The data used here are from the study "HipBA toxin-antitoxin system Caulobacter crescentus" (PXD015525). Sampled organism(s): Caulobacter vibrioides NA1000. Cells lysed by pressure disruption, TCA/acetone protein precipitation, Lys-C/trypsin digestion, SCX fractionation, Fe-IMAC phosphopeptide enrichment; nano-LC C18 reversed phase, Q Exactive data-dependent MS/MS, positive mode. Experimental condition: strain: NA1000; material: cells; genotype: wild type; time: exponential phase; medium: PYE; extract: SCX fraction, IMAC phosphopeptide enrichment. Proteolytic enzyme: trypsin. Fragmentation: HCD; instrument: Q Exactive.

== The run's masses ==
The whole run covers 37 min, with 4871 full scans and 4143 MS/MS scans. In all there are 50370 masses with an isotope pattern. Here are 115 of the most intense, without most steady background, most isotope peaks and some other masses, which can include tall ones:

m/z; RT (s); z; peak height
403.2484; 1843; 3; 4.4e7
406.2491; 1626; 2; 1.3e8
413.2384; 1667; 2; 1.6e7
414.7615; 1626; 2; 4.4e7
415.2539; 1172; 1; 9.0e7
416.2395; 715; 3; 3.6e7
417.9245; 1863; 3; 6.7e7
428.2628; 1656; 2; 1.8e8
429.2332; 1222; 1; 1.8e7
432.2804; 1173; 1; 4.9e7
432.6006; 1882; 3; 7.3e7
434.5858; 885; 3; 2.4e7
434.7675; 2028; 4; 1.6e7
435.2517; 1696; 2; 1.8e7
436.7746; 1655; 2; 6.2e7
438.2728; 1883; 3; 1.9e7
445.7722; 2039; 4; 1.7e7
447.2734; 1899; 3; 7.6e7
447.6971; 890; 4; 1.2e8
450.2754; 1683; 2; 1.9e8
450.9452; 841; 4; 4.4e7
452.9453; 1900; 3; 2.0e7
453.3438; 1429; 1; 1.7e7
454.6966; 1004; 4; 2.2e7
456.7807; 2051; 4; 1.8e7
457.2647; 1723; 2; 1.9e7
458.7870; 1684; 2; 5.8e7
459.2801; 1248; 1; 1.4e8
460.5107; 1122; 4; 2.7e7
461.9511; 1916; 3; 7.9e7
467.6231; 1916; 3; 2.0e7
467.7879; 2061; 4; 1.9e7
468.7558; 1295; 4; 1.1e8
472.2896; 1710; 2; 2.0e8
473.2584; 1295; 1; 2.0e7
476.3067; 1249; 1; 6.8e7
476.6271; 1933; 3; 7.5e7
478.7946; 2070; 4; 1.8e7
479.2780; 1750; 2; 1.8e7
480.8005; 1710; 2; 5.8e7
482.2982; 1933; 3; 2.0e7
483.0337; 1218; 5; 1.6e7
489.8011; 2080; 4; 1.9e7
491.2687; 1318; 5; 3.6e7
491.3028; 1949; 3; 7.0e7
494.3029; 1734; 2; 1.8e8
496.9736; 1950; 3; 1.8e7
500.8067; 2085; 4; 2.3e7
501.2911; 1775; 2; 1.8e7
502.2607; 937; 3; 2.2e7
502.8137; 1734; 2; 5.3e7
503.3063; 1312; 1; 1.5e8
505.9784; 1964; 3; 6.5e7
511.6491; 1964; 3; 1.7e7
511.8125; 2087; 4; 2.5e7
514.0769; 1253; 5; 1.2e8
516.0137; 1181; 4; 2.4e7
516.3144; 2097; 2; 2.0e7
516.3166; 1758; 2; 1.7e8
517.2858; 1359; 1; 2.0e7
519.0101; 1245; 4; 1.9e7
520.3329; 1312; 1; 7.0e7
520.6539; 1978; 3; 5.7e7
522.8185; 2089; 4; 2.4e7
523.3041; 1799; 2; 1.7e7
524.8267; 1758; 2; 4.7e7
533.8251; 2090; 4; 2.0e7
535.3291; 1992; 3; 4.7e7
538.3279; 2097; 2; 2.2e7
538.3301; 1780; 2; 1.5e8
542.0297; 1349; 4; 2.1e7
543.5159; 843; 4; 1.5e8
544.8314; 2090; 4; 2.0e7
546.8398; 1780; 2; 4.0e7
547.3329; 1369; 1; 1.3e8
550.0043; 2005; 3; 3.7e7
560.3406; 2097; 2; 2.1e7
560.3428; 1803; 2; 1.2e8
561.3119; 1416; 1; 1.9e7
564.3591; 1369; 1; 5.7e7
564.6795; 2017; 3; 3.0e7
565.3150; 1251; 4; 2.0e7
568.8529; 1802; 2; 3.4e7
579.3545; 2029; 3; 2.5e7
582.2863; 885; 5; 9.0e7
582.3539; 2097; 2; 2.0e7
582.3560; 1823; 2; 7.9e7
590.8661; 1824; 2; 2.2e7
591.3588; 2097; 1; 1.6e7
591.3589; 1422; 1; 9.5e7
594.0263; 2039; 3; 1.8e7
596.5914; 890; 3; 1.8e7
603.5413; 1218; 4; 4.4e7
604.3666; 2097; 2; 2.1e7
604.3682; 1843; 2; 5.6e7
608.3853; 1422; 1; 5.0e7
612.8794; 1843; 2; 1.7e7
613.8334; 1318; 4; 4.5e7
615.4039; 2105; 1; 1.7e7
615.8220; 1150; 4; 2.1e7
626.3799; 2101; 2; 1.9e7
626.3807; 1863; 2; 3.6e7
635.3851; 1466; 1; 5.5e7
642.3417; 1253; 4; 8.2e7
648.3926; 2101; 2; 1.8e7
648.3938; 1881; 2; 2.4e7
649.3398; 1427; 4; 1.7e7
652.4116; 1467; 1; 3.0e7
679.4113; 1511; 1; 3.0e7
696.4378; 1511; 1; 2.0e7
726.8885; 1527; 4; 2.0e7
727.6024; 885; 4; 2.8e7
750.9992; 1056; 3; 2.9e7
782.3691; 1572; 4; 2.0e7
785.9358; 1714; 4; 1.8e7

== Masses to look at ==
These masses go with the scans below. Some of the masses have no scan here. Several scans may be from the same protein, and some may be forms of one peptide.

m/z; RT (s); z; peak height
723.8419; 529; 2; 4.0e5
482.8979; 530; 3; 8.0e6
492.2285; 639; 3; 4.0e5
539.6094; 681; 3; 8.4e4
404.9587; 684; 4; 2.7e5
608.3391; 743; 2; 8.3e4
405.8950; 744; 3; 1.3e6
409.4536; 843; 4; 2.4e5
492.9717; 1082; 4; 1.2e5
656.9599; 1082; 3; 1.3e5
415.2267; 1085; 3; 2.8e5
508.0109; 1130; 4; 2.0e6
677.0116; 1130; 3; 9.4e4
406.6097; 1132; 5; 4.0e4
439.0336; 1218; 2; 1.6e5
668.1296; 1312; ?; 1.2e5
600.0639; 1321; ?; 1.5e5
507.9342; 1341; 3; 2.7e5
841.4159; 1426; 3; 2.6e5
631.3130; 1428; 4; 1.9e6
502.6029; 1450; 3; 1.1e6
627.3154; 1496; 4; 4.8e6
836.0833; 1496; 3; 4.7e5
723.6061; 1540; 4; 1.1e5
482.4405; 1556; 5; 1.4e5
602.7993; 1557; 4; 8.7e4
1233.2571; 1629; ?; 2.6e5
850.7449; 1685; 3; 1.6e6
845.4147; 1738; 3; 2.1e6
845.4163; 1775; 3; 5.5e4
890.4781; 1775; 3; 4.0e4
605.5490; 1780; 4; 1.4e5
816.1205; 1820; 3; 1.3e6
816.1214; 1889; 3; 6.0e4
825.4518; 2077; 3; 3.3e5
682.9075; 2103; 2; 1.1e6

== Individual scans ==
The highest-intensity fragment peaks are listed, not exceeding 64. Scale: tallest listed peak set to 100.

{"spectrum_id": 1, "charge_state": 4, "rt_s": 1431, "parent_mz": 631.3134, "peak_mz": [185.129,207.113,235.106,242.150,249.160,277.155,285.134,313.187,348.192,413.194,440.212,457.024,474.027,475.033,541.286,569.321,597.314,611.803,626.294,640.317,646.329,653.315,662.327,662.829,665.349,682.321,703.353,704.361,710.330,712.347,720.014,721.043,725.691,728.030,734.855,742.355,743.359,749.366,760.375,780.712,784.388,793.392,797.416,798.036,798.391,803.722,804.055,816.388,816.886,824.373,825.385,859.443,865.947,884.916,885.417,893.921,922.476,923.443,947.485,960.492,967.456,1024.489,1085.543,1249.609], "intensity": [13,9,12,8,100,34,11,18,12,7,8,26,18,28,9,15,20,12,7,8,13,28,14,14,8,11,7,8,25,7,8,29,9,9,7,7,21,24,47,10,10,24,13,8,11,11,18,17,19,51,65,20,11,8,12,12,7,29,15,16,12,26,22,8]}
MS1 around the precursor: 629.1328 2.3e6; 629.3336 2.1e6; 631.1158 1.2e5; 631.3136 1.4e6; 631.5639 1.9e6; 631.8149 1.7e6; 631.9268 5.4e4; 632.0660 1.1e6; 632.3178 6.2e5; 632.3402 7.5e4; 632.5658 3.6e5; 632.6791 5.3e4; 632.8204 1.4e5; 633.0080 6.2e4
Fragment matches: 710.33 -> y6; 824.37 -> y7; 923.44 -> y8; 1024.49 -> y9; 712.35 -> y12^2; 825.39 -> y14^2; 893.92 -> y15^2; 967.46 -> y16^2; 725.69 -> y18^3; 749.37 -> y19^3; 803.72 -> y20^3; 277.16 -> b2; 348.19 -> b3; 646.33 -> y6-64; 760.38 -> y7-64; 859.44 -> y8-64; 960.49 -> y9-64; 793.39 -> y14-64^2; 816.39 -> y14-18^2; 816.89 -> y14-17^2; 884.92 -> y15-18^2; 885.42 -> y15-17^2; 249.16 -> a2; 185.13 -> internal AL; 207.11 -> internal YA-28; 235.11 -> internal YA; 242.15 -> internal LQ; 285.13 -> internal FH; 313.19 -> internal ALQ; 413.19 -> internal QFH; 626.29 -> internal PEVYH; 804.06 -> y20^3 13C
Possible sequences: {"IYALQFHPEVYHTVNGPAM(ox)YR": 0.99}

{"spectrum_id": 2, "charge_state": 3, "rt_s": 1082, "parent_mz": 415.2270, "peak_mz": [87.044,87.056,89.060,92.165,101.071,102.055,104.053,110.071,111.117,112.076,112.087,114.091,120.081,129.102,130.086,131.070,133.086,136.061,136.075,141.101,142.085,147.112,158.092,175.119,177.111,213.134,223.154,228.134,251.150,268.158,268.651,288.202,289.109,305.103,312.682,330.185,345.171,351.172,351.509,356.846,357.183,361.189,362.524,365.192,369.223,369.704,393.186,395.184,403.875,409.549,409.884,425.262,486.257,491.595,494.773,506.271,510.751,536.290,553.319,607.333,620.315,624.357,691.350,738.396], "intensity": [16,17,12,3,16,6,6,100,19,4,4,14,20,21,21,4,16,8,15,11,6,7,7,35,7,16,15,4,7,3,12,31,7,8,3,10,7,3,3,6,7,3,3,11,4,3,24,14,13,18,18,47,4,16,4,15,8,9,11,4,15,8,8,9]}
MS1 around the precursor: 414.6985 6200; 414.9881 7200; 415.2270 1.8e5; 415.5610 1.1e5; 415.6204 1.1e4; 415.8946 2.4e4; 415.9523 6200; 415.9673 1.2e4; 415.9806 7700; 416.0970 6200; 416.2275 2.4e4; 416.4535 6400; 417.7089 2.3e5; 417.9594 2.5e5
Fragment matches: 175.12 -> y1; 288.20 -> y2; 425.26 -> y3; 213.13 -> y3^2; 553.32 -> y4; 624.36 -> y5; 312.68 -> y5^2; 738.40 -> y6; 369.70 -> y6^2; 494.77 -> y8^2; 330.19 -> y8^3; 142.09 -> b1; 393.19 -> b3; 506.27 -> b4; 620.32 -> b5; 691.35 -> b6; 158.09 -> y1-17; 536.29 -> y4-17; 268.65 -> y4-17^2; 607.33 -> y5-17; 361.19 -> y6-17^2; 486.26 -> y8-17^2; 114.09 -> a1; 228.13 -> a2; 365.19 -> a3; 409.55 -> prec-17^3; 223.15 -> internal HI-28; 251.15 -> internal HI; 87.06 -> imm N; 101.07 -> imm Q; 110.07 -> imm H; 112.09 -> imm R-17; 409.88 -> prec-17^3 13C
Possible sequences: {"(fo)-LNHINAQHLR": 0.90}

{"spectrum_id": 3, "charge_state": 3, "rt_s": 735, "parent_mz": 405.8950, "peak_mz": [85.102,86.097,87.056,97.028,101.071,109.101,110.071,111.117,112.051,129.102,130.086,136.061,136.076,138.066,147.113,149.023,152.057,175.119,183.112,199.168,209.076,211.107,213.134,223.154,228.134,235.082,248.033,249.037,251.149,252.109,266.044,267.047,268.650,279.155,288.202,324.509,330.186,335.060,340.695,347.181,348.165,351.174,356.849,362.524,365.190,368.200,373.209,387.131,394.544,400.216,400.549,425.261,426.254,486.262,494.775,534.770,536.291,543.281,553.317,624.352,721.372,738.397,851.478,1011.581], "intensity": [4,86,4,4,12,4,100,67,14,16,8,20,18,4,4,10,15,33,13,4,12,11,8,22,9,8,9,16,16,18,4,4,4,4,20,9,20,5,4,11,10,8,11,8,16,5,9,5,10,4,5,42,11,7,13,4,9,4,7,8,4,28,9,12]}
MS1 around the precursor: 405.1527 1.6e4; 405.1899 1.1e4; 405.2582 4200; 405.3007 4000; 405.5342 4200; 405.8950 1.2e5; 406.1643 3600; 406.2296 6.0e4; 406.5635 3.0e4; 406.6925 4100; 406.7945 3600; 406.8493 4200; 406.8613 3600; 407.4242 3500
Against scan 2, the neutral mass is about 28.00 Da lighter. Recurring here: that scan's y2, y3, y3^2, y4, y5, y6, y8^2 and y8^3. Shifted by that mass: scan 2's b3 to 365.19.
Fragment matches: 175.12 -> y1; 288.20 -> y2; 425.26 -> y3; 213.13 -> y3^2; 553.32 -> y4; 624.35 -> y5; 738.40 -> y6; 851.48 -> y7; 494.78 -> y8^2; 330.19 -> y8^3; 368.20 -> y9^3; 228.13 -> b2; 365.19 -> b3; 536.29 -> y4-17; 268.65 -> y4-17^2; 721.37 -> y6-17; 486.26 -> y8-17^2; 543.28 -> y9-17^2; 211.11 -> b2-17; 347.18 -> b3-18; 348.17 -> b3-17; 400.22 -> prec-17^3; 223.15 -> internal HI-28; 251.15 -> internal HI; 252.11 -> internal NH; 86.10 -> imm L/I; 87.06 -> imm N; 101.07 -> imm Q; 110.07 -> imm H; 400.55 -> prec-17^3 13C
Possible sequences: {"LNHINAQHLR": 0.99}

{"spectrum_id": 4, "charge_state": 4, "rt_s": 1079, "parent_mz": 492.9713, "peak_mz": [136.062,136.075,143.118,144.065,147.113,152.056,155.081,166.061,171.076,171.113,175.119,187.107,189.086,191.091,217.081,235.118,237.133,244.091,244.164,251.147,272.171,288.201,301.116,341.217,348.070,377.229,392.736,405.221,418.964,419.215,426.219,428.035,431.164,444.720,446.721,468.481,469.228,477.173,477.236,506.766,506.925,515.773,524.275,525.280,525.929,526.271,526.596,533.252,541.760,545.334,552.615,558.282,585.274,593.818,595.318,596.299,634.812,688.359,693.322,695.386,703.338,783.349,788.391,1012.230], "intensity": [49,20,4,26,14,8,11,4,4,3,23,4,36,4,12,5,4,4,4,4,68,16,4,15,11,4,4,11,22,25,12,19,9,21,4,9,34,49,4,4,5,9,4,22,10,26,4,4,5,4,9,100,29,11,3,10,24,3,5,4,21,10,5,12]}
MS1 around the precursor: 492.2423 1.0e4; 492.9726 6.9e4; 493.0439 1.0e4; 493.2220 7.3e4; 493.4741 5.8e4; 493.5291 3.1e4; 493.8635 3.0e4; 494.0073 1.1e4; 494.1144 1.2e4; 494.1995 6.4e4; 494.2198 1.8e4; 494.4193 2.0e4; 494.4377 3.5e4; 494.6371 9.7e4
Fragment matches: 175.12 -> y1; 288.20 -> y2; 444.72 -> y7^2; 541.76 -> y9^2; 585.27 -> y10^2; 634.81 -> y11^2; 703.34 -> y12^2; 469.23 -> y12^3; 506.93 -> y13^3; 788.39 -> y14^2; 525.93 -> y14^3; 558.28 -> y15^3; 418.96 -> y15^4; 533.25 -> y9-17^2; 468.48 -> prec-98^4; 405.22 -> internal PGIH; 419.22 -> y15^4 13C
Possible sequences: {"DT(ph)PGIHVSGHPCRDELR": 0.90}

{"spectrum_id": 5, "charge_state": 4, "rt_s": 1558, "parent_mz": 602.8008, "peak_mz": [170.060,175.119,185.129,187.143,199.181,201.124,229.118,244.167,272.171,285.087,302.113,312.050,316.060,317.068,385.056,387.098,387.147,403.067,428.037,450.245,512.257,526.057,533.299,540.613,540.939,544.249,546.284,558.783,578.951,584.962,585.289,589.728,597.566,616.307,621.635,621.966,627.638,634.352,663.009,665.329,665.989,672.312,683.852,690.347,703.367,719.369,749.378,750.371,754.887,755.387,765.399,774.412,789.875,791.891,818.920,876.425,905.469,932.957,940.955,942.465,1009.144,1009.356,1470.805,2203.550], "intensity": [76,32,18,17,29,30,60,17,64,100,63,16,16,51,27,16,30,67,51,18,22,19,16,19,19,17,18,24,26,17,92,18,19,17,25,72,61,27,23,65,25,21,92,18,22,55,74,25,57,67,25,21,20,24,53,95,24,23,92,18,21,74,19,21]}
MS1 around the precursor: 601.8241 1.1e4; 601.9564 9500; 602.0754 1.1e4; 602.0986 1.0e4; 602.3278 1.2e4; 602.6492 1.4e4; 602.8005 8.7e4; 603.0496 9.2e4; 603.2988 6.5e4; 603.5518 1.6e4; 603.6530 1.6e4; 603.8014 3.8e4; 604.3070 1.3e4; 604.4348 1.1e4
Fragment matches: 175.12 -> y1; 512.26 -> y4; 558.78 -> y9^2; 683.85 -> y11^2; 719.37 -> y12^2; 754.89 -> y13^2; 818.92 -> y14^2; 546.28 -> y14^3; 876.43 -> y15^2; 940.96 -> y16^2; 627.64 -> y16^3; 665.33 -> y17^3; 302.11 -> b2; 755.39 -> y13^2 13C
Possible sequences: {"WDLIEDQAAHLTAFREHAER": 0.99}

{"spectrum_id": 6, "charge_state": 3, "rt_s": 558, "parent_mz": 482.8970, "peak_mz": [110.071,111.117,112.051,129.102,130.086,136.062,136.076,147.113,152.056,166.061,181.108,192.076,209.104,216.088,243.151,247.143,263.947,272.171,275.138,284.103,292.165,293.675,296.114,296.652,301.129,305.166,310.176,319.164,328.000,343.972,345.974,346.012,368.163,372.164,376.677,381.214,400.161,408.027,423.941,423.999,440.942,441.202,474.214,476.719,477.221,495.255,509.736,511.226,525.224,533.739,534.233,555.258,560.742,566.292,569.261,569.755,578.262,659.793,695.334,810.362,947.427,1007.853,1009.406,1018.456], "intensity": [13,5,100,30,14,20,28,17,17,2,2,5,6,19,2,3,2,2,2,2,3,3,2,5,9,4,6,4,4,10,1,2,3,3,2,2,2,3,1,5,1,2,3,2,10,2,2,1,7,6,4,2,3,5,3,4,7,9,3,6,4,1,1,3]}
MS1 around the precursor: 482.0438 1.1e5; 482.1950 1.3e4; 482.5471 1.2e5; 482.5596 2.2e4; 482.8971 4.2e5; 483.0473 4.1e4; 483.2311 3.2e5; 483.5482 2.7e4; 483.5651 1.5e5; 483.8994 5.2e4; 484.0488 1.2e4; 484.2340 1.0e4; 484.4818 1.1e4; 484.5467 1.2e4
Fragment matches: 147.11 -> y1; 310.18 -> y2; 381.21 -> y3; 495.26 -> y4; 566.29 -> y5; 695.33 -> y6; 810.36 -> y7; 947.43 -> y8; 474.21 -> y8^2; 1018.46 -> y9; 509.74 -> y9^2; 578.26 -> y10^2; 659.79 -> y11^2; 292.17 -> b2; 319.16 -> b5^2; 376.68 -> b6^2; 441.20 -> b7^2; 476.72 -> b8^2; 533.74 -> b9^2; 569.26 -> b10^2; 129.10 -> y1-18; 130.09 -> y1-17; 569.76 -> y10-17^2; 275.14 -> b2-17; 368.16 -> b6-17^2; 525.22 -> b9-17^2; 560.74 -> b10-17^2; 477.22 -> prec-17^3; 372.16 -> internal YHA; 110.07 -> imm H; 136.08 -> imm Y
Possible sequences: {"KYHAHDEANAYK": 0.99}

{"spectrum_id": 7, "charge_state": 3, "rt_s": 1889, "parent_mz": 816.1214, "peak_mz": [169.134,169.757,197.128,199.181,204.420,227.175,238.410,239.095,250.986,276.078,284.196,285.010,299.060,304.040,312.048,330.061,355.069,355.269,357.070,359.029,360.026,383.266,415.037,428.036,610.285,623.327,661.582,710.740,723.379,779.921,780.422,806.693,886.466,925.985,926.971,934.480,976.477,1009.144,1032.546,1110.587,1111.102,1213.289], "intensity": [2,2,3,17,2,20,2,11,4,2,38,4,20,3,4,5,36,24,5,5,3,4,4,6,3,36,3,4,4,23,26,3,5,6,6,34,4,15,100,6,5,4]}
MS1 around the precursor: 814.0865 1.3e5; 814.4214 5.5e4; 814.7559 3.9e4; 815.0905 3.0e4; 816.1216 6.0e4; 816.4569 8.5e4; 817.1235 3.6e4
Fragment matches: 723.38 -> y13^2; 779.92 -> y14^2; 934.48 -> y17^2; 1032.55 -> y19^2; 1110.59 -> y21^2; 227.18 -> b2; 284.20 -> b3; 383.27 -> b4; 925.99 -> y17-17^2; 199.18 -> a2; 355.27 -> a4; 169.13 -> internal VP-28; 197.13 -> internal VP; 780.42 -> y14^2 13C
Possible sequences: {"LLGVPVPPDLPFNELGTSPATRR": 0.90}

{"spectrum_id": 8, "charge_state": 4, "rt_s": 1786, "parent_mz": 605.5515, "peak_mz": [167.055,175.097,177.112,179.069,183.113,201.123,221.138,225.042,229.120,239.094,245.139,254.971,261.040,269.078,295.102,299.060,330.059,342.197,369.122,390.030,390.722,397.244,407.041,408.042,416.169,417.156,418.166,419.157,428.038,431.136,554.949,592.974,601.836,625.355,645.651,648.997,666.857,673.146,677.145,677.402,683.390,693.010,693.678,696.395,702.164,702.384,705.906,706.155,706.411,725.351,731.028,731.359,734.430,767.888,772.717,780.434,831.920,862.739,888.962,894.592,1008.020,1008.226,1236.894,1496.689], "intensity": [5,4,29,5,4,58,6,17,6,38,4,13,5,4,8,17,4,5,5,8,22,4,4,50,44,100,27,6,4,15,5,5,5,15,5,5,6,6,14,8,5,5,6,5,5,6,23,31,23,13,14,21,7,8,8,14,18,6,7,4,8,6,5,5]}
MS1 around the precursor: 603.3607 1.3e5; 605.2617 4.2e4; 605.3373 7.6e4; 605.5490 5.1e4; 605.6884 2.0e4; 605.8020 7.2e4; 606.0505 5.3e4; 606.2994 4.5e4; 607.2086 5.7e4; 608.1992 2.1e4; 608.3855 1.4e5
Fragment matches: 245.14 -> y5^2; 683.39 -> y7; 342.20 -> y7^2; 780.43 -> y8; 390.72 -> y8^2; 666.86 -> y12^2; 702.38 -> y13^2; 767.89 -> y14^2; 831.92 -> y15^2; 554.95 -> y15^3; 693.01 -> y18^3; 731.03 -> y19^3; 229.12 -> b2; 201.12 -> a2; 731.36 -> y19^3 13C
Possible sequences: {"DLNDWLQMAMQRHPPPAVSGR": 0.90}

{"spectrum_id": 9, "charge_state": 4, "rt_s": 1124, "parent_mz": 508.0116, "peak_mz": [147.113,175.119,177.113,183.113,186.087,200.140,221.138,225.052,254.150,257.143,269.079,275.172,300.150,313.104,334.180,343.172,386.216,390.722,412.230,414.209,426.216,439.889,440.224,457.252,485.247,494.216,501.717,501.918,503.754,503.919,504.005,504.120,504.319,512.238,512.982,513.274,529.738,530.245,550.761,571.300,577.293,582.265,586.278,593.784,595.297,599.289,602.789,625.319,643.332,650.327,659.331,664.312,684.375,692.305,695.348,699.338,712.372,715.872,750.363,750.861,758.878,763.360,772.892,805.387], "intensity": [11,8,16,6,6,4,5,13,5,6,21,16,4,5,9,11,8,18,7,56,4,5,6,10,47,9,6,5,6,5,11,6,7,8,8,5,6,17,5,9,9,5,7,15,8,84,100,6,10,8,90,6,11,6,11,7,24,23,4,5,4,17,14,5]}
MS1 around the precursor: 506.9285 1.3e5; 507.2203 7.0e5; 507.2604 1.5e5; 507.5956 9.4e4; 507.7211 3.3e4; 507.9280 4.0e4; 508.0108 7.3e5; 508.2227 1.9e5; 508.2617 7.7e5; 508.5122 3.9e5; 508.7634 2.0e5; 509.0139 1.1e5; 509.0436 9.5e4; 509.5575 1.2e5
Fragment matches: 147.11 -> y1; 275.17 -> y3; 412.23 -> y4; 513.27 -> y5; 257.14 -> y5^2; 699.34 -> y7; 602.79 -> y11^2; 659.33 -> y12^2; 439.89 -> y12^3; 715.87 -> y13^2; 772.89 -> y14^2; 343.17 -> b3; 414.21 -> b4; 485.25 -> b5; 599.29 -> b6; 300.15 -> b6^2; 712.37 -> b7; 758.88 -> b14^2; 200.14 -> y2-18; 593.78 -> y11-18^2; 650.33 -> y12-18^2; 582.27 -> b6-17; 695.35 -> b7-17; 750.36 -> b14-17^2; 386.22 -> a4; 457.25 -> a5; 684.38 -> a7; 503.75 -> prec-17^4; 186.09 -> internal AN; 440.22 -> y12^3 13C; 504.01 -> prec-17^4 13C; 750.86 -> b14-17^2 13C
Possible sequences: {"RDAAANLIGRYEGETHGAK": 0.99}

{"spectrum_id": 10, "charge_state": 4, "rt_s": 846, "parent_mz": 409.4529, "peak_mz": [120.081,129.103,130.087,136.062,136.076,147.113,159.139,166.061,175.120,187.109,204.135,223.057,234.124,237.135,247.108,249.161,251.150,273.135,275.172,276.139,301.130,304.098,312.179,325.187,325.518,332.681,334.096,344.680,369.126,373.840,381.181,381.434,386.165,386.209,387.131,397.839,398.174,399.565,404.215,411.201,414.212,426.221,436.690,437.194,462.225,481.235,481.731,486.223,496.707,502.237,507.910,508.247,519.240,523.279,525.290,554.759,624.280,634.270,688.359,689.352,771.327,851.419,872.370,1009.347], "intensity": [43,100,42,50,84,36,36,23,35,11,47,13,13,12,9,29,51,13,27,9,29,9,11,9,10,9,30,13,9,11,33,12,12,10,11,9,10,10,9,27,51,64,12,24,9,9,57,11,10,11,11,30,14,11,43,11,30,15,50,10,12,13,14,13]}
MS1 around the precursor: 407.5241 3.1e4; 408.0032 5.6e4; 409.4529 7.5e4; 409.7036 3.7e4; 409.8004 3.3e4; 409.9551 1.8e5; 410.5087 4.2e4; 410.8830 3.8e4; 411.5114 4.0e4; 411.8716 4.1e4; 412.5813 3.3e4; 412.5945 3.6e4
Fragment matches: 147.11 -> y1; 204.14 -> y2; 275.17 -> y3; 404.22 -> y4; 519.24 -> y5; 634.27 -> y6; 771.33 -> y7; 386.17 -> y7^2; 872.37 -> y8; 436.69 -> y8^2; 486.22 -> y9^2; 554.76 -> y10^2; 462.23 -> y12^3; 507.91 -> y13^3; 381.18 -> y13^4; 251.15 -> b2; 414.21 -> b3; 332.68 -> b5^2; 411.20 -> b10^3; 129.10 -> y1-18; 130.09 -> y1-17; 187.11 -> y2-17; 386.21 -> y4-18; 136.08 -> imm Y; 381.43 -> y13^4 13C
Possible sequences: {"LHYLHVTHDDEAGK": 0.99}

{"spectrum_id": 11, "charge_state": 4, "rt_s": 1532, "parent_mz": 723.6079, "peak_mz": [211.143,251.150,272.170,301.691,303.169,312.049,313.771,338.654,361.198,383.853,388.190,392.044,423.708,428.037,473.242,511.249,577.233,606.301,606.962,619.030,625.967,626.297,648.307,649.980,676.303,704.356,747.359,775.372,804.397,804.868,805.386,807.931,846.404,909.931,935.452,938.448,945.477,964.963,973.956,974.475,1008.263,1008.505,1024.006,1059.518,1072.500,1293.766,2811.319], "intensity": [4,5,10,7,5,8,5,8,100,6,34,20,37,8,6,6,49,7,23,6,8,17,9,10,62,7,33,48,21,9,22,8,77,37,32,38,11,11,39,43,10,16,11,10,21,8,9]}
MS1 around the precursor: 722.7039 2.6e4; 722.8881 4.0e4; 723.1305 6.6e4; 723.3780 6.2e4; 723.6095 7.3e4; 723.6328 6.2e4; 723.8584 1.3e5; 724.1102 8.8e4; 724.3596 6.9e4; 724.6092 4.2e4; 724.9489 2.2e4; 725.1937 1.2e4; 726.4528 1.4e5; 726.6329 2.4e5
Fragment matches: 361.20 -> y2; 804.40 -> y6; 1072.50 -> y8; 747.36 -> y12^2; 804.87 -> y13^2; 909.93 -> y15^2; 606.96 -> y15^3; 938.45 -> y16^2; 625.97 -> y16^3; 973.96 -> y17^2; 577.23 -> b5; 676.30 -> b6; 338.65 -> b6^2; 775.37 -> b7; 388.19 -> b7^2; 846.40 -> b8; 423.71 -> b8^2; 945.48 -> b9; 473.24 -> b9^2; 964.96 -> y17-18^2; 648.31 -> a6; 211.14 -> internal PI; 511.25 -> internal PDQAV; 626.30 -> y16^3 13C
Possible sequences: {"(fo)-HPDQAVVAVAGPIDHGQVHMTNLDWR": 0.40}

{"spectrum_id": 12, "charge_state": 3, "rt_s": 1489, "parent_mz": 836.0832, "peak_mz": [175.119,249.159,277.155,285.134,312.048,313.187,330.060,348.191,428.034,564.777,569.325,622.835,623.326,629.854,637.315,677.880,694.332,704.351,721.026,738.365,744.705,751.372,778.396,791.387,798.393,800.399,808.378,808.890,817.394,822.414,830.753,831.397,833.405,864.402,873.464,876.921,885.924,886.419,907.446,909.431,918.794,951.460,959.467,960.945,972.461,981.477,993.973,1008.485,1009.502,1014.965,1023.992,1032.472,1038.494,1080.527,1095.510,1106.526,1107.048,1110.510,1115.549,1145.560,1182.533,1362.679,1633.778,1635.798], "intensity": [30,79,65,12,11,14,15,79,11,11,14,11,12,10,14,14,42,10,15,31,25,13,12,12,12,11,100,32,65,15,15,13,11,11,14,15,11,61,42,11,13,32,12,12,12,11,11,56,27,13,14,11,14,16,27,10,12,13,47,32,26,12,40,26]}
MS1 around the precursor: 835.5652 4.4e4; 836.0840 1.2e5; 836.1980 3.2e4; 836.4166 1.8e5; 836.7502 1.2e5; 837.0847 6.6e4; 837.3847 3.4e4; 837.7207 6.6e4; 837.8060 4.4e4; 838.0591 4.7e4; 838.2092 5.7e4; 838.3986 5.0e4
Compared with scan 1, the neutral mass is about 16.00 Da lighter. Recurring here: scan 1's b2 and b3. Moved by the same mass, divided by the ion's charge: scan 1's y6 to 694.33, y7 to 808.38, y8 to 907.45, y9 to 1008.49, y12^2 to 704.35.
Fragment matches: 175.12 -> y1; 637.32 -> y5; 694.33 -> y6; 808.38 -> y7; 907.45 -> y8; 1008.49 -> y9; 1145.56 -> y10; 704.35 -> y12^2; 1633.78 -> y14; 817.39 -> y14^2; 885.92 -> y15^2; 959.47 -> y16^2; 1115.55 -> y19^2; 798.39 -> y20^3; 277.16 -> b2; 348.19 -> b3; 873.46 -> b7; 800.40 -> b13^2; 808.89 -> y14-17^2; 876.92 -> y15-18^2; 1014.97 -> y17-17^2; 1107.05 -> y19-17^2; 791.39 -> b13-18^2; 249.16 -> a2; 285.13 -> internal FH; 313.19 -> internal ALQ
Possible sequences: {"IYALQFHPEVYHTVNGPAMYR": 0.99}

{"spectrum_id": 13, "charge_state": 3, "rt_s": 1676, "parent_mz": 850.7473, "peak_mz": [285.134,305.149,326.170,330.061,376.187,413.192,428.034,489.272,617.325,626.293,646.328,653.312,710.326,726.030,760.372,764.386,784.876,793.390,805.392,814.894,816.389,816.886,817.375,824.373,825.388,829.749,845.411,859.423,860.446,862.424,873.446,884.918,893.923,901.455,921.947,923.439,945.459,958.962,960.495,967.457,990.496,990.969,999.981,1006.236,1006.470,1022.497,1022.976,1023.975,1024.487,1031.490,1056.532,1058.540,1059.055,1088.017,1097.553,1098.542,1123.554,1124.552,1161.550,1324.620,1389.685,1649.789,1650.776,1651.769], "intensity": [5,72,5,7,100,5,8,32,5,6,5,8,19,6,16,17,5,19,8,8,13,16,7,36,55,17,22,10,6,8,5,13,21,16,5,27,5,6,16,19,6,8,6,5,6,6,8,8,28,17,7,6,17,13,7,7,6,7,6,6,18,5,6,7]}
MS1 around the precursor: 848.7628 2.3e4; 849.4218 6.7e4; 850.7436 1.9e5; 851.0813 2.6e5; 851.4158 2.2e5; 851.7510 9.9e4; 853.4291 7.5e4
Compared with scan 1, this peptide measures about 28.00 Da heavier. The peaks in common include scan 1's y6, y7, y8, y9, y14^2, y15^2 and y16^2. Moved by the same mass: scan 1's b2 to 305.15, b3 to 376.19.
Fragment matches: 653.31 -> y5; 710.33 -> y6; 824.37 -> y7; 923.44 -> y8; 1024.49 -> y9; 1161.55 -> y10; 1324.62 -> y11; 1649.79 -> y14; 825.39 -> y14^2; 893.92 -> y15^2; 967.46 -> y16^2; 1031.49 -> y17^2; 1088.02 -> y18^2; 1123.55 -> y19^2; 305.15 -> b2; 376.19 -> b3; 489.27 -> b4; 617.33 -> b5; 764.39 -> b6; 901.46 -> b7; 1389.69 -> b11; 646.33 -> y6-64; 760.37 -> y7-64; 960.50 -> y9-64; 1006.47 -> y9-18; 1097.55 -> y10-64; 793.39 -> y14-64^2; 816.39 -> y14-18^2; 816.89 -> y14-17^2; 884.92 -> y15-18^2; 1022.50 -> y17-18^2; 1022.98 -> y17-17^2; 805.39 -> b13-18^2; 285.13 -> internal FH; 326.17 -> internal PEV; 413.19 -> internal QFH; 626.29 -> internal PEVYH
Possible sequences: {"(fo)-IYALQFHPEVYHTVNGPAM(ox)YR": 0.85}

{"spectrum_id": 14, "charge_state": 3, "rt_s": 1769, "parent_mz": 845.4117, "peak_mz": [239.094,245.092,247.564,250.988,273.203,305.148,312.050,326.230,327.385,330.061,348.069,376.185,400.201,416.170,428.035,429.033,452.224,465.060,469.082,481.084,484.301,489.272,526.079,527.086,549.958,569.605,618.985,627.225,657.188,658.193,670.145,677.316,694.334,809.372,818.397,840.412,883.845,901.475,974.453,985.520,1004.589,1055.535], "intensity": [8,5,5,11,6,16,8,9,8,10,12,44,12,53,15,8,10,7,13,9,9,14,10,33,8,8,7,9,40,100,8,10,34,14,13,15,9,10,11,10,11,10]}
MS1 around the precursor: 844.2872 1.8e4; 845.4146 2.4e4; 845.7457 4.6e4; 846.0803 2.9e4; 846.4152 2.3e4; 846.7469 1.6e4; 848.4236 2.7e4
Fragment matches: 694.33 -> y6; 305.15 -> b2; 376.19 -> b3; 489.27 -> b4; 677.32 -> y6-17
Possible sequences: {"(fo)-IYALQFHPEVYHTVNGPAMYR": 0.35}

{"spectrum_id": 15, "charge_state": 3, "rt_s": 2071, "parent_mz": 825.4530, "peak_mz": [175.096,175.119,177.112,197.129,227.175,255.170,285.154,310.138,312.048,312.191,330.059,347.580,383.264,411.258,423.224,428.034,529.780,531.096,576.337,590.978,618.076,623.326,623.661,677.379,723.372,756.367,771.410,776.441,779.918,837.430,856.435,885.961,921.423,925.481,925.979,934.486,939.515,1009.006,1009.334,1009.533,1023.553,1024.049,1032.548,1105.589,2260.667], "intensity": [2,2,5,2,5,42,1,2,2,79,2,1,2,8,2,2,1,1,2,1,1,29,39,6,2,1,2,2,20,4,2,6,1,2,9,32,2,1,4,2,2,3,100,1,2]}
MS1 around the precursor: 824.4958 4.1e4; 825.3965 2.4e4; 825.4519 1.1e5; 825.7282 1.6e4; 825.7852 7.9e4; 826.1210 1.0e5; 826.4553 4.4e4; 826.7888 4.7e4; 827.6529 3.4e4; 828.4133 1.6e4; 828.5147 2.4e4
Fragment matches: 175.12 -> y1; 723.37 -> y13^2; 779.92 -> y14^2; 837.43 -> y15^2; 885.96 -> y16^2; 934.49 -> y17^2; 1032.55 -> y19^2; 255.17 -> b2; 312.19 -> b3; 411.26 -> b4; 771.41 -> y7-17; 925.48 -> y17-18^2; 925.98 -> y17-17^2; 1023.55 -> y19-18^2; 227.18 -> a2; 383.26 -> a4; 197.13 -> internal VP; 310.14 -> internal PPD; 423.22 -> internal PPDL; 1024.05 -> y19-18^2 13C
Possible sequences: {"(fo)-LLGVPVPPDLPFNELGTSPATRR": 0.40}

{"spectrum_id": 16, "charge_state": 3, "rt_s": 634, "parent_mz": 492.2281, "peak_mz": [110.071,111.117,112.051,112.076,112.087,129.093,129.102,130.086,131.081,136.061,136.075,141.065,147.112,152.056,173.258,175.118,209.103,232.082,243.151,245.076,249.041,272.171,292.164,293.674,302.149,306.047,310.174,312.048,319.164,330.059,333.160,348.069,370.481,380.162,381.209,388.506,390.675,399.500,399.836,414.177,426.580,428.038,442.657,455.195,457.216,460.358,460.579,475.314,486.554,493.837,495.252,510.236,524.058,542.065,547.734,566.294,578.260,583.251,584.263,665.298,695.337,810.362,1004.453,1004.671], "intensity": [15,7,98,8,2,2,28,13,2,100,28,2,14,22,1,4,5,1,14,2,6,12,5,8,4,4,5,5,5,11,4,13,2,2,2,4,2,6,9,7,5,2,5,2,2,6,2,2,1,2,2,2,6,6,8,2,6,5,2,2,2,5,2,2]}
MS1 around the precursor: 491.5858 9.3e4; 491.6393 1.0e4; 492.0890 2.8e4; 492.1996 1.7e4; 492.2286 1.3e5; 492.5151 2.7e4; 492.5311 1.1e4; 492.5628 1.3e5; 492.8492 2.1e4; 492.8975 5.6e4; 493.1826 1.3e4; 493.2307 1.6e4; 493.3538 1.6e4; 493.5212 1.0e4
Compared with scan 6, this peptide measures about 27.99 Da heavier. The peaks in common include that scan's y1, y2, y3, y4, y5, y6, y7 and y10^2. Moved by the same mass, divided by the ion's charge: scan 6's b5^2 to 333.16, b6^2 to 390.68, b7^2 to 455.20, b9^2 to 547.73, b10^2 to 583.25.
Fragment matches: 147.11 -> y1; 310.17 -> y2; 381.21 -> y3; 495.25 -> y4; 566.29 -> y5; 695.34 -> y6; 810.36 -> y7; 578.26 -> y10^2; 457.22 -> b3; 333.16 -> b5^2; 390.68 -> b6^2; 455.20 -> b7^2; 547.73 -> b9^2; 583.25 -> b10^2; 130.09 -> y1-17; 302.15 -> b2-18; 510.24 -> b4-18; 129.10 -> a1; 292.16 -> a2; 486.55 -> prec-17^3; 110.07 -> imm H; 136.08 -> imm Y
Possible sequences: {"(fo)-KYHAHDEANAYK": 0.60, "K(fo)YHAHDEANAYK": 0.15}
The peaks do not settle the modification site.

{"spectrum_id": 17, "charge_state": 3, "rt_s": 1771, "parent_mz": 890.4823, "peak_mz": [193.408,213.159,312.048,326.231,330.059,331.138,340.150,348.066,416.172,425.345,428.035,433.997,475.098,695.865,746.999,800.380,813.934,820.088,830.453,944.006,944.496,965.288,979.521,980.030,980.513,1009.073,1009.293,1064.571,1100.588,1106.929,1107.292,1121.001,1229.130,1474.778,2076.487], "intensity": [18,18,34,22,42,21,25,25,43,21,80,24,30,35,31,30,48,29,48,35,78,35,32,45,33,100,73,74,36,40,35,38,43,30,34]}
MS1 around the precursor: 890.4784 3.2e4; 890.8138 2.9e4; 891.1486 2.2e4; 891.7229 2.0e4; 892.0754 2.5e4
Fragment matches: 695.87 -> y13^2; 813.93 -> y15^2; 944.01 -> y17^2; 979.52 -> y18^2; 1064.57 -> y20^2; 1229.13 -> y23^2; 213.16 -> b2; 980.03 -> y18^2 13C
Possible sequences: {"LVEEAGLAFLHVFPYSARPGTPAAR": 0.90}

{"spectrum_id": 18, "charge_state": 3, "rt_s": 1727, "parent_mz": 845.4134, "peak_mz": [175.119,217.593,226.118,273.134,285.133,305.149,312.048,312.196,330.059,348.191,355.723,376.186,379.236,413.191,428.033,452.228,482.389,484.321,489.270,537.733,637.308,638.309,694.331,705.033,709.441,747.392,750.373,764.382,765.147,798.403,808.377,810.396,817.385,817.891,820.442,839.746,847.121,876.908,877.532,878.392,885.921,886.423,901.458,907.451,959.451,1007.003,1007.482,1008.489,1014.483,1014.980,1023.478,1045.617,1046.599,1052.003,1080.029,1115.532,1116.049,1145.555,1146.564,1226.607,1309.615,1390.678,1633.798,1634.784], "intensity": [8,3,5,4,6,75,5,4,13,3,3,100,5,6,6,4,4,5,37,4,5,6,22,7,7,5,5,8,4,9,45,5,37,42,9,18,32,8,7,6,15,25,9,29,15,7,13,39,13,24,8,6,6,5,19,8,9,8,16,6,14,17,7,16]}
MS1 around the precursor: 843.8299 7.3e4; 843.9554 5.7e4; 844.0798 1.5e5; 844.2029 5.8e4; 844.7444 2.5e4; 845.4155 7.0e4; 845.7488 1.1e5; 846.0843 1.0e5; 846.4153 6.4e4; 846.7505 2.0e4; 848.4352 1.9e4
Compared with scan 13, the neutral mass is about 16.00 Da lighter. The peaks in common include that scan's b2, b3, b4 and b7. Moved by the same mass: that scan's y5 to 637.31, y6 to 694.33, y7 to 808.38, y8 to 907.45, y9 to 1008.49.
Fragment matches: 175.12 -> y1; 637.31 -> y5; 694.33 -> y6; 808.38 -> y7; 907.45 -> y8; 1008.49 -> y9; 1145.56 -> y10; 1633.80 -> y14; 817.39 -> y14^2; 885.92 -> y15^2; 959.45 -> y16^2; 1023.48 -> y17^2; 1080.03 -> y18^2; 1115.53 -> y19^2; 305.15 -> b2; 376.19 -> b3; 489.27 -> b4; 901.46 -> b7; 1226.61 -> b10; 1390.68 -> y12-17; 876.91 -> y15-18^2; 1014.48 -> y17-18^2; 1014.98 -> y17-17^2; 348.19 -> a3; 839.75 -> prec-17^3; 226.12 -> internal GPA; 285.13 -> internal FH; 413.19 -> internal QFH; 817.89 -> y14^2 13C; 886.42 -> y15^2 13C
Possible sequences: {"(fo)-IYALQFHPEVYHTVNGPAMYR": 0.90}

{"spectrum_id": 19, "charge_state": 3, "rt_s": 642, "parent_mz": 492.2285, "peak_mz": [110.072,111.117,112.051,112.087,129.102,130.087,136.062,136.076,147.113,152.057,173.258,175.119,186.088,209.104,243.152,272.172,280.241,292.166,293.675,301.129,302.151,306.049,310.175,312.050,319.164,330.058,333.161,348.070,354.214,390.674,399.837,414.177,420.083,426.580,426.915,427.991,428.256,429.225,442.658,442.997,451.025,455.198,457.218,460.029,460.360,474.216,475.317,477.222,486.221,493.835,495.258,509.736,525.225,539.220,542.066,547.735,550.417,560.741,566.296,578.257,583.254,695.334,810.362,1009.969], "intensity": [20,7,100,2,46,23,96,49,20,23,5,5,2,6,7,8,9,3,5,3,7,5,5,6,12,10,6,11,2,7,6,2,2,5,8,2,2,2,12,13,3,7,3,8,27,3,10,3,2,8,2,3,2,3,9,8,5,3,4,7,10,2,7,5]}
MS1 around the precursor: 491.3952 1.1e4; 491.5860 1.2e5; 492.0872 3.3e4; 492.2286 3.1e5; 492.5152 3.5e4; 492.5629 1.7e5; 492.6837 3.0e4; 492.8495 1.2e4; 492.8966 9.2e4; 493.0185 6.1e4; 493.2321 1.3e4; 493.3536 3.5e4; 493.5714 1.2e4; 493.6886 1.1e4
Compared with scan 6, this peptide measures about 27.99 Da heavier. Recurring here: scan 6's y2, y4, y5, y6, y7, y8^2, y9^2 and y10^2. Shifted by that mass, divided by the ion's charge: that scan's b5^2 to 333.16, b6^2 to 390.67, b7^2 to 455.20, b9^2 to 547.74, b10^2 to 583.25.
Fragment matches: 147.11 -> y1; 310.18 -> y2; 495.26 -> y4; 566.30 -> y5; 695.33 -> y6; 810.36 -> y7; 474.22 -> y8^2; 509.74 -> y9^2; 578.26 -> y10^2; 457.22 -> b3; 333.16 -> b5^2; 390.67 -> b6^2; 455.20 -> b7^2; 547.74 -> b9^2; 583.25 -> b10^2; 130.09 -> y1-17; 302.15 -> b2-18; 539.22 -> b9-17^2; 129.10 -> a1; 292.17 -> a2; 429.23 -> a3; 486.22 -> prec-18^3; 110.07 -> imm H; 136.08 -> imm Y
Possible sequences: {"K(fo)YHAHDEANAYK": 0.50, "(fo)-KYHAHDEANAYK": 0.30}
The peaks do not settle the modification site.

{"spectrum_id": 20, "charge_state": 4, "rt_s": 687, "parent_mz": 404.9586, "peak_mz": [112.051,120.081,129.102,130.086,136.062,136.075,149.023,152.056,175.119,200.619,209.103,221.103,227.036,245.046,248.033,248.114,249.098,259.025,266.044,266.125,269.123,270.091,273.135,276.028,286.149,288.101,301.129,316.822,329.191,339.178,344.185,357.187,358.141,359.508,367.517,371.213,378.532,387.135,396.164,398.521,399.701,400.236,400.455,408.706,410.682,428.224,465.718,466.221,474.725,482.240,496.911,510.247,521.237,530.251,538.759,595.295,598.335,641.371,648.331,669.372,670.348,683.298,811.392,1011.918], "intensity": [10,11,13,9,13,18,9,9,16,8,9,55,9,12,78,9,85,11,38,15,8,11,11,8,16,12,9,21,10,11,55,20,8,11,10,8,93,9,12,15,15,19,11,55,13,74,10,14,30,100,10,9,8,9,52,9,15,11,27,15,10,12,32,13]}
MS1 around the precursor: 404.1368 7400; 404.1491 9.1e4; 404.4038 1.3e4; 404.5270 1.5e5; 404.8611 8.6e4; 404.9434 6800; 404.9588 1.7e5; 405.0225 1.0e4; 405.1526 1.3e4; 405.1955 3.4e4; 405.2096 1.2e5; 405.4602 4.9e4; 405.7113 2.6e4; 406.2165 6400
Fragment matches: 648.33 -> y5; 811.39 -> y6; 474.73 -> y7^2; 316.82 -> y7^3; 510.25 -> y8^2; 538.76 -> y9^2; 359.51 -> y9^3; 595.30 -> y10^2; 286.15 -> b2; 357.19 -> b3; 428.22 -> b4; 598.34 -> b6; 669.37 -> b7; 129.10 -> y1-18; 130.09 -> y1-17; 530.25 -> y4-17; 465.72 -> y7-18^2; 466.22 -> y7-17^2; 269.12 -> b2-17; 339.18 -> b3-18; 329.19 -> a3; 641.37 -> a7; 400.46 -> prec-18^4; 266.13 -> internal GAH; 136.08 -> imm Y
Possible sequences: {"ERAALGAHYTDREK": 0.99}

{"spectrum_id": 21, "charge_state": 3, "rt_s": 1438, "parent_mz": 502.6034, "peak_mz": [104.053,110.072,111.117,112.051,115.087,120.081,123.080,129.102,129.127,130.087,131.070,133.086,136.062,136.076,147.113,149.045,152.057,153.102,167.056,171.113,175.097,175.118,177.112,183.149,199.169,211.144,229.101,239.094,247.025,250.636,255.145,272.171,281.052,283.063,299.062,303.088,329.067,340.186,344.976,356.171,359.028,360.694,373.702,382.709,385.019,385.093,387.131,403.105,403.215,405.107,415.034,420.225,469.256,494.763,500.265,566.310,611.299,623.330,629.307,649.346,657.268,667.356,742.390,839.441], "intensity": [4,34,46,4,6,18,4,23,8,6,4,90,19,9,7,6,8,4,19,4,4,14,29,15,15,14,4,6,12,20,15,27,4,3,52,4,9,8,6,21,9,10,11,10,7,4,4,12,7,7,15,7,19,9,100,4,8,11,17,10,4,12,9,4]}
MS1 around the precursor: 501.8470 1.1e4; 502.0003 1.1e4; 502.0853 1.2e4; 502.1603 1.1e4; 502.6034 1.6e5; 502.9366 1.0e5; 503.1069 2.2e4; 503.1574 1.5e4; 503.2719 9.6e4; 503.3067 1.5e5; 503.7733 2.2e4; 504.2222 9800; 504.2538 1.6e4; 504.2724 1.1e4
Fragment matches: 175.12 -> y1; 272.17 -> y2; 403.22 -> y3; 500.27 -> y4; 250.64 -> y4^2; 629.31 -> y5; 742.39 -> y6; 839.44 -> y7; 420.23 -> y7^2; 356.17 -> b3; 469.26 -> b4; 566.31 -> b5; 667.36 -> b6; 382.71 -> b7^2; 255.15 -> y2-17; 611.30 -> y5-18; 649.35 -> b6-18; 373.70 -> b7-18^2; 494.76 -> b9-18^2; 183.15 -> internal LP-28; 211.14 -> internal LP; 229.10 -> internal PM; 340.19 -> internal PLE; 104.05 -> imm M; 110.07 -> imm H; 120.08 -> imm F
Possible sequences: {"FAHLPTPLEPMPR": 0.99}

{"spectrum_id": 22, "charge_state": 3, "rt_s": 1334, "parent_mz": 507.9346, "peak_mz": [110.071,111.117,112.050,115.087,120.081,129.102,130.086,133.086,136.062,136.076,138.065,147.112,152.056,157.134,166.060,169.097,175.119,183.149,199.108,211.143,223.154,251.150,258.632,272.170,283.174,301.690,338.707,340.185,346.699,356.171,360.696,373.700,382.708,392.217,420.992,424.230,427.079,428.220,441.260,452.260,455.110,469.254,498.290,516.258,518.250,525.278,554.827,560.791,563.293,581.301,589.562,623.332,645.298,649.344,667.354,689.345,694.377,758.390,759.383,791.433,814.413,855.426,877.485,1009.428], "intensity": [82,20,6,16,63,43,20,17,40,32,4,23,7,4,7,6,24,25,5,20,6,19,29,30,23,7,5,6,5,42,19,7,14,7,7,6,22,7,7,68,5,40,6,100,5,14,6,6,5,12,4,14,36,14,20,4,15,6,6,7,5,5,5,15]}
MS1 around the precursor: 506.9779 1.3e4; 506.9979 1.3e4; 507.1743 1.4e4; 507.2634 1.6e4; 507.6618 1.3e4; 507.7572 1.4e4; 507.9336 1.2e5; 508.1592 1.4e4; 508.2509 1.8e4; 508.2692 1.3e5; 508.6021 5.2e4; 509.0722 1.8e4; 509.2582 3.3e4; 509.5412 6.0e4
Compared with scan 21, this peptide measures about 15.99 Da heavier. Shared peaks include scan 21's b3, b4, b6, b7^2, y1 and y2. Moved by the same mass, divided by the ion's charge: scan 21's y4 to 516.26, y4^2 to 258.63, y5 to 645.30, y6 to 758.39, y7 to 855.43.
Fragment matches: 175.12 -> y1; 272.17 -> y2; 516.26 -> y4; 258.63 -> y4^2; 645.30 -> y5; 758.39 -> y6; 855.43 -> y7; 428.22 -> y7^2; 356.17 -> b3; 469.25 -> b4; 667.35 -> b6; 382.71 -> b7^2; 877.49 -> b8; 452.26 -> y4-64; 581.30 -> y5-64; 791.43 -> y7-64; 649.34 -> b6-18; 373.70 -> b7-18^2; 441.26 -> a4; 183.15 -> internal LP-28; 199.11 -> internal PT; 211.14 -> internal LP; 223.15 -> internal HL-28; 251.15 -> internal HL; 340.19 -> internal PLE; 110.07 -> imm H; 120.08 -> imm F
Possible sequences: {"FAHLPTPLEPM(ox)PR": 0.99}

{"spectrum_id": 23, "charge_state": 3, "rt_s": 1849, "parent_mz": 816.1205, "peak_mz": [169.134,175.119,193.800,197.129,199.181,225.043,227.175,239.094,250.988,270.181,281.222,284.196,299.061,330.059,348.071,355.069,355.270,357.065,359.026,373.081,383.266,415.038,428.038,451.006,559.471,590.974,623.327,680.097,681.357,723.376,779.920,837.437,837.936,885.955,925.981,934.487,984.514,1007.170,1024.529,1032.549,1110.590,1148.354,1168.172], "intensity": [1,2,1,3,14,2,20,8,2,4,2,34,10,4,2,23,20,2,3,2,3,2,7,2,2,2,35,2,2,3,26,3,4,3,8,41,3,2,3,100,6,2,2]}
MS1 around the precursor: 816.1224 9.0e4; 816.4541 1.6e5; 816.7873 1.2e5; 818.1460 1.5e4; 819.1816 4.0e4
Same precursor as scan 7. The peaks in common include scan 7's b2, b3, b4, y13^2, y14^2, y17^2, y19^2 and y21^2.
Fragment matches: 175.12 -> y1; 723.38 -> y13^2; 779.92 -> y14^2; 837.44 -> y15^2; 885.96 -> y16^2; 934.49 -> y17^2; 1032.55 -> y19^2; 1110.59 -> y21^2; 227.18 -> b2; 284.20 -> b3; 383.27 -> b4; 925.98 -> y17-17^2; 199.18 -> a2; 355.27 -> a4; 169.13 -> internal VP-28; 197.13 -> internal VP; 270.18 -> internal LGV; 837.94 -> y15^2 13C
Possible sequences: {"LLGVPVPPDLPFNELGTSPATRR": 0.90}

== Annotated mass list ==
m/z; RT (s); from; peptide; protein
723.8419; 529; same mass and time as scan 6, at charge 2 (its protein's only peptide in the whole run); KYHAHDEANAYK; rpsQ (rests on one peptide)
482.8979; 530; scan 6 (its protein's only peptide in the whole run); KYHAHDEANAYK; rpsQ (rests on one peptide)
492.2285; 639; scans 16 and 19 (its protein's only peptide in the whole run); (fo)-KYHAHDEANAYK (uncertain); rpsQ, if the peptide is right (rests on one peptide)
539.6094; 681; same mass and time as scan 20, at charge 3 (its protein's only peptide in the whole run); ERAALGAHYTDREK; site-specific DNA-methyltransferase (adenine-specific) (A0A0H3C6H9) (rests on one peptide)
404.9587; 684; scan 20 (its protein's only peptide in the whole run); ERAALGAHYTDREK; site-specific DNA-methyltransferase (adenine-specific) (A0A0H3C6H9) (rests on one peptide)
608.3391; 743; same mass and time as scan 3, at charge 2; LNHINAQHLR; gltX
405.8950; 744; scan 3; LNHINAQHLR; gltX
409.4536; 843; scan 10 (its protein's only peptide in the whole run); LHYLHVTHDDEAGK; Beta-xylosidase/alpha-L-arabinofuranosidase (A0A0H3C5C2) (rests on one peptide)
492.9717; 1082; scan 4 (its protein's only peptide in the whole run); DT(ph)PGIHVSGHPCRDELR; Metal-dependent hydrolase (A0A0H3C8R5) (rests on one peptide)
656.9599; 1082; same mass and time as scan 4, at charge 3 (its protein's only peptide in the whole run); DT(ph)PGIHVSGHPCRDELR; Metal-dependent hydrolase (A0A0H3C8R5) (rests on one peptide)
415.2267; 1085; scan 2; (fo)-LNHINAQHLR; gltX
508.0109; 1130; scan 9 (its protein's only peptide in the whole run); RDAAANLIGRYEGETHGAK; N-carbamoyl-L-amino acid hydrolase (A0A0H3CAG9) (rests on one peptide)
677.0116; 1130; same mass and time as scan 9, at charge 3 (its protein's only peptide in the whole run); RDAAANLIGRYEGETHGAK; N-carbamoyl-L-amino acid hydrolase (A0A0H3CAG9) (rests on one peptide)
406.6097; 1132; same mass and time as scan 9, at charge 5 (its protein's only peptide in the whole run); RDAAANLIGRYEGETHGAK; N-carbamoyl-L-amino acid hydrolase (A0A0H3CAG9) (rests on one peptide)
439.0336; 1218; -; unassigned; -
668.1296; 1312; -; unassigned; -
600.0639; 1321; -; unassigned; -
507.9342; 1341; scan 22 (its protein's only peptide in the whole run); FAHLPTPLEPM(ox)PR; D-cysteine desulfhydrase (A0A0H3CB47) (rests on one peptide)
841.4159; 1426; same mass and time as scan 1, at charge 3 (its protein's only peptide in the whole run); IYALQFHPEVYHTVNGPAM(ox)YR; guaA (rests on one peptide)
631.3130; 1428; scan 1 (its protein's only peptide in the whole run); IYALQFHPEVYHTVNGPAM(ox)YR; guaA (rests on one peptide)
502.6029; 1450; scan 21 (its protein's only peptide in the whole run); FAHLPTPLEPMPR; D-cysteine desulfhydrase (A0A0H3CB47) (rests on one peptide)
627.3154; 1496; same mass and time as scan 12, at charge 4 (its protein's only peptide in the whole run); IYALQFHPEVYHTVNGPAMYR; guaA (rests on one peptide)
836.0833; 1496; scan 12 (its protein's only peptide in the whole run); IYALQFHPEVYHTVNGPAMYR; guaA (rests on one peptide)
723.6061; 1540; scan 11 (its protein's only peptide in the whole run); (fo)-HPDQAVVAVAGPIDHGQVHMTNLDWR (only a guess); glk, if the peptide is right (rests on one peptide)
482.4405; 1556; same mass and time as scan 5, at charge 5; WDLIEDQAAHLTAFREHAER; der
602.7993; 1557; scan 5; WDLIEDQAAHLTAFREHAER; der
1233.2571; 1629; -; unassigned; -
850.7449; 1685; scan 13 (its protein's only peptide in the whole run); (fo)-IYALQFHPEVYHTVNGPAM(ox)YR; guaA (rests on one peptide)
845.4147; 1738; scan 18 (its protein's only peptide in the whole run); (fo)-IYALQFHPEVYHTVNGPAMYR; guaA (rests on one peptide)
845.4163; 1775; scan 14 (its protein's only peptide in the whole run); (fo)-IYALQFHPEVYHTVNGPAMYR (only a guess); guaA, if the peptide is right (rests on one peptide)
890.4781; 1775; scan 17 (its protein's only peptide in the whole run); LVEEAGLAFLHVFPYSARPGTPAAR; tRNA 2-methylthioadenosine synthase-like protein (A0A0H3CEE4) (rests on one peptide)
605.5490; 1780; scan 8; DLNDWLQMAMQRHPPPAVSGR; der
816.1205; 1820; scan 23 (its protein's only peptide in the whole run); LLGVPVPPDLPFNELGTSPATRR; Nucleoside-diphosphate-sugar epimerase (A0A0H3C7B7) (rests on one peptide)
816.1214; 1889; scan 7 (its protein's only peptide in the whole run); LLGVPVPPDLPFNELGTSPATRR; Nucleoside-diphosphate-sugar epimerase (A0A0H3C7B7) (rests on one peptide)
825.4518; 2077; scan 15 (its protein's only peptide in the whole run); (fo)-LLGVPVPPDLPFNELGTSPATRR (only a guess); Nucleoside-diphosphate-sugar epimerase (A0A0H3C7B7), if the peptide is right (rests on one peptide)
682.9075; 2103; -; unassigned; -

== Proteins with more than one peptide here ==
- Scans 5 and 8: 2 peptides of GTPase Der (der, A0A0H3CA55). These scans cover residues 299-318 and 361-381 of its 588 residues.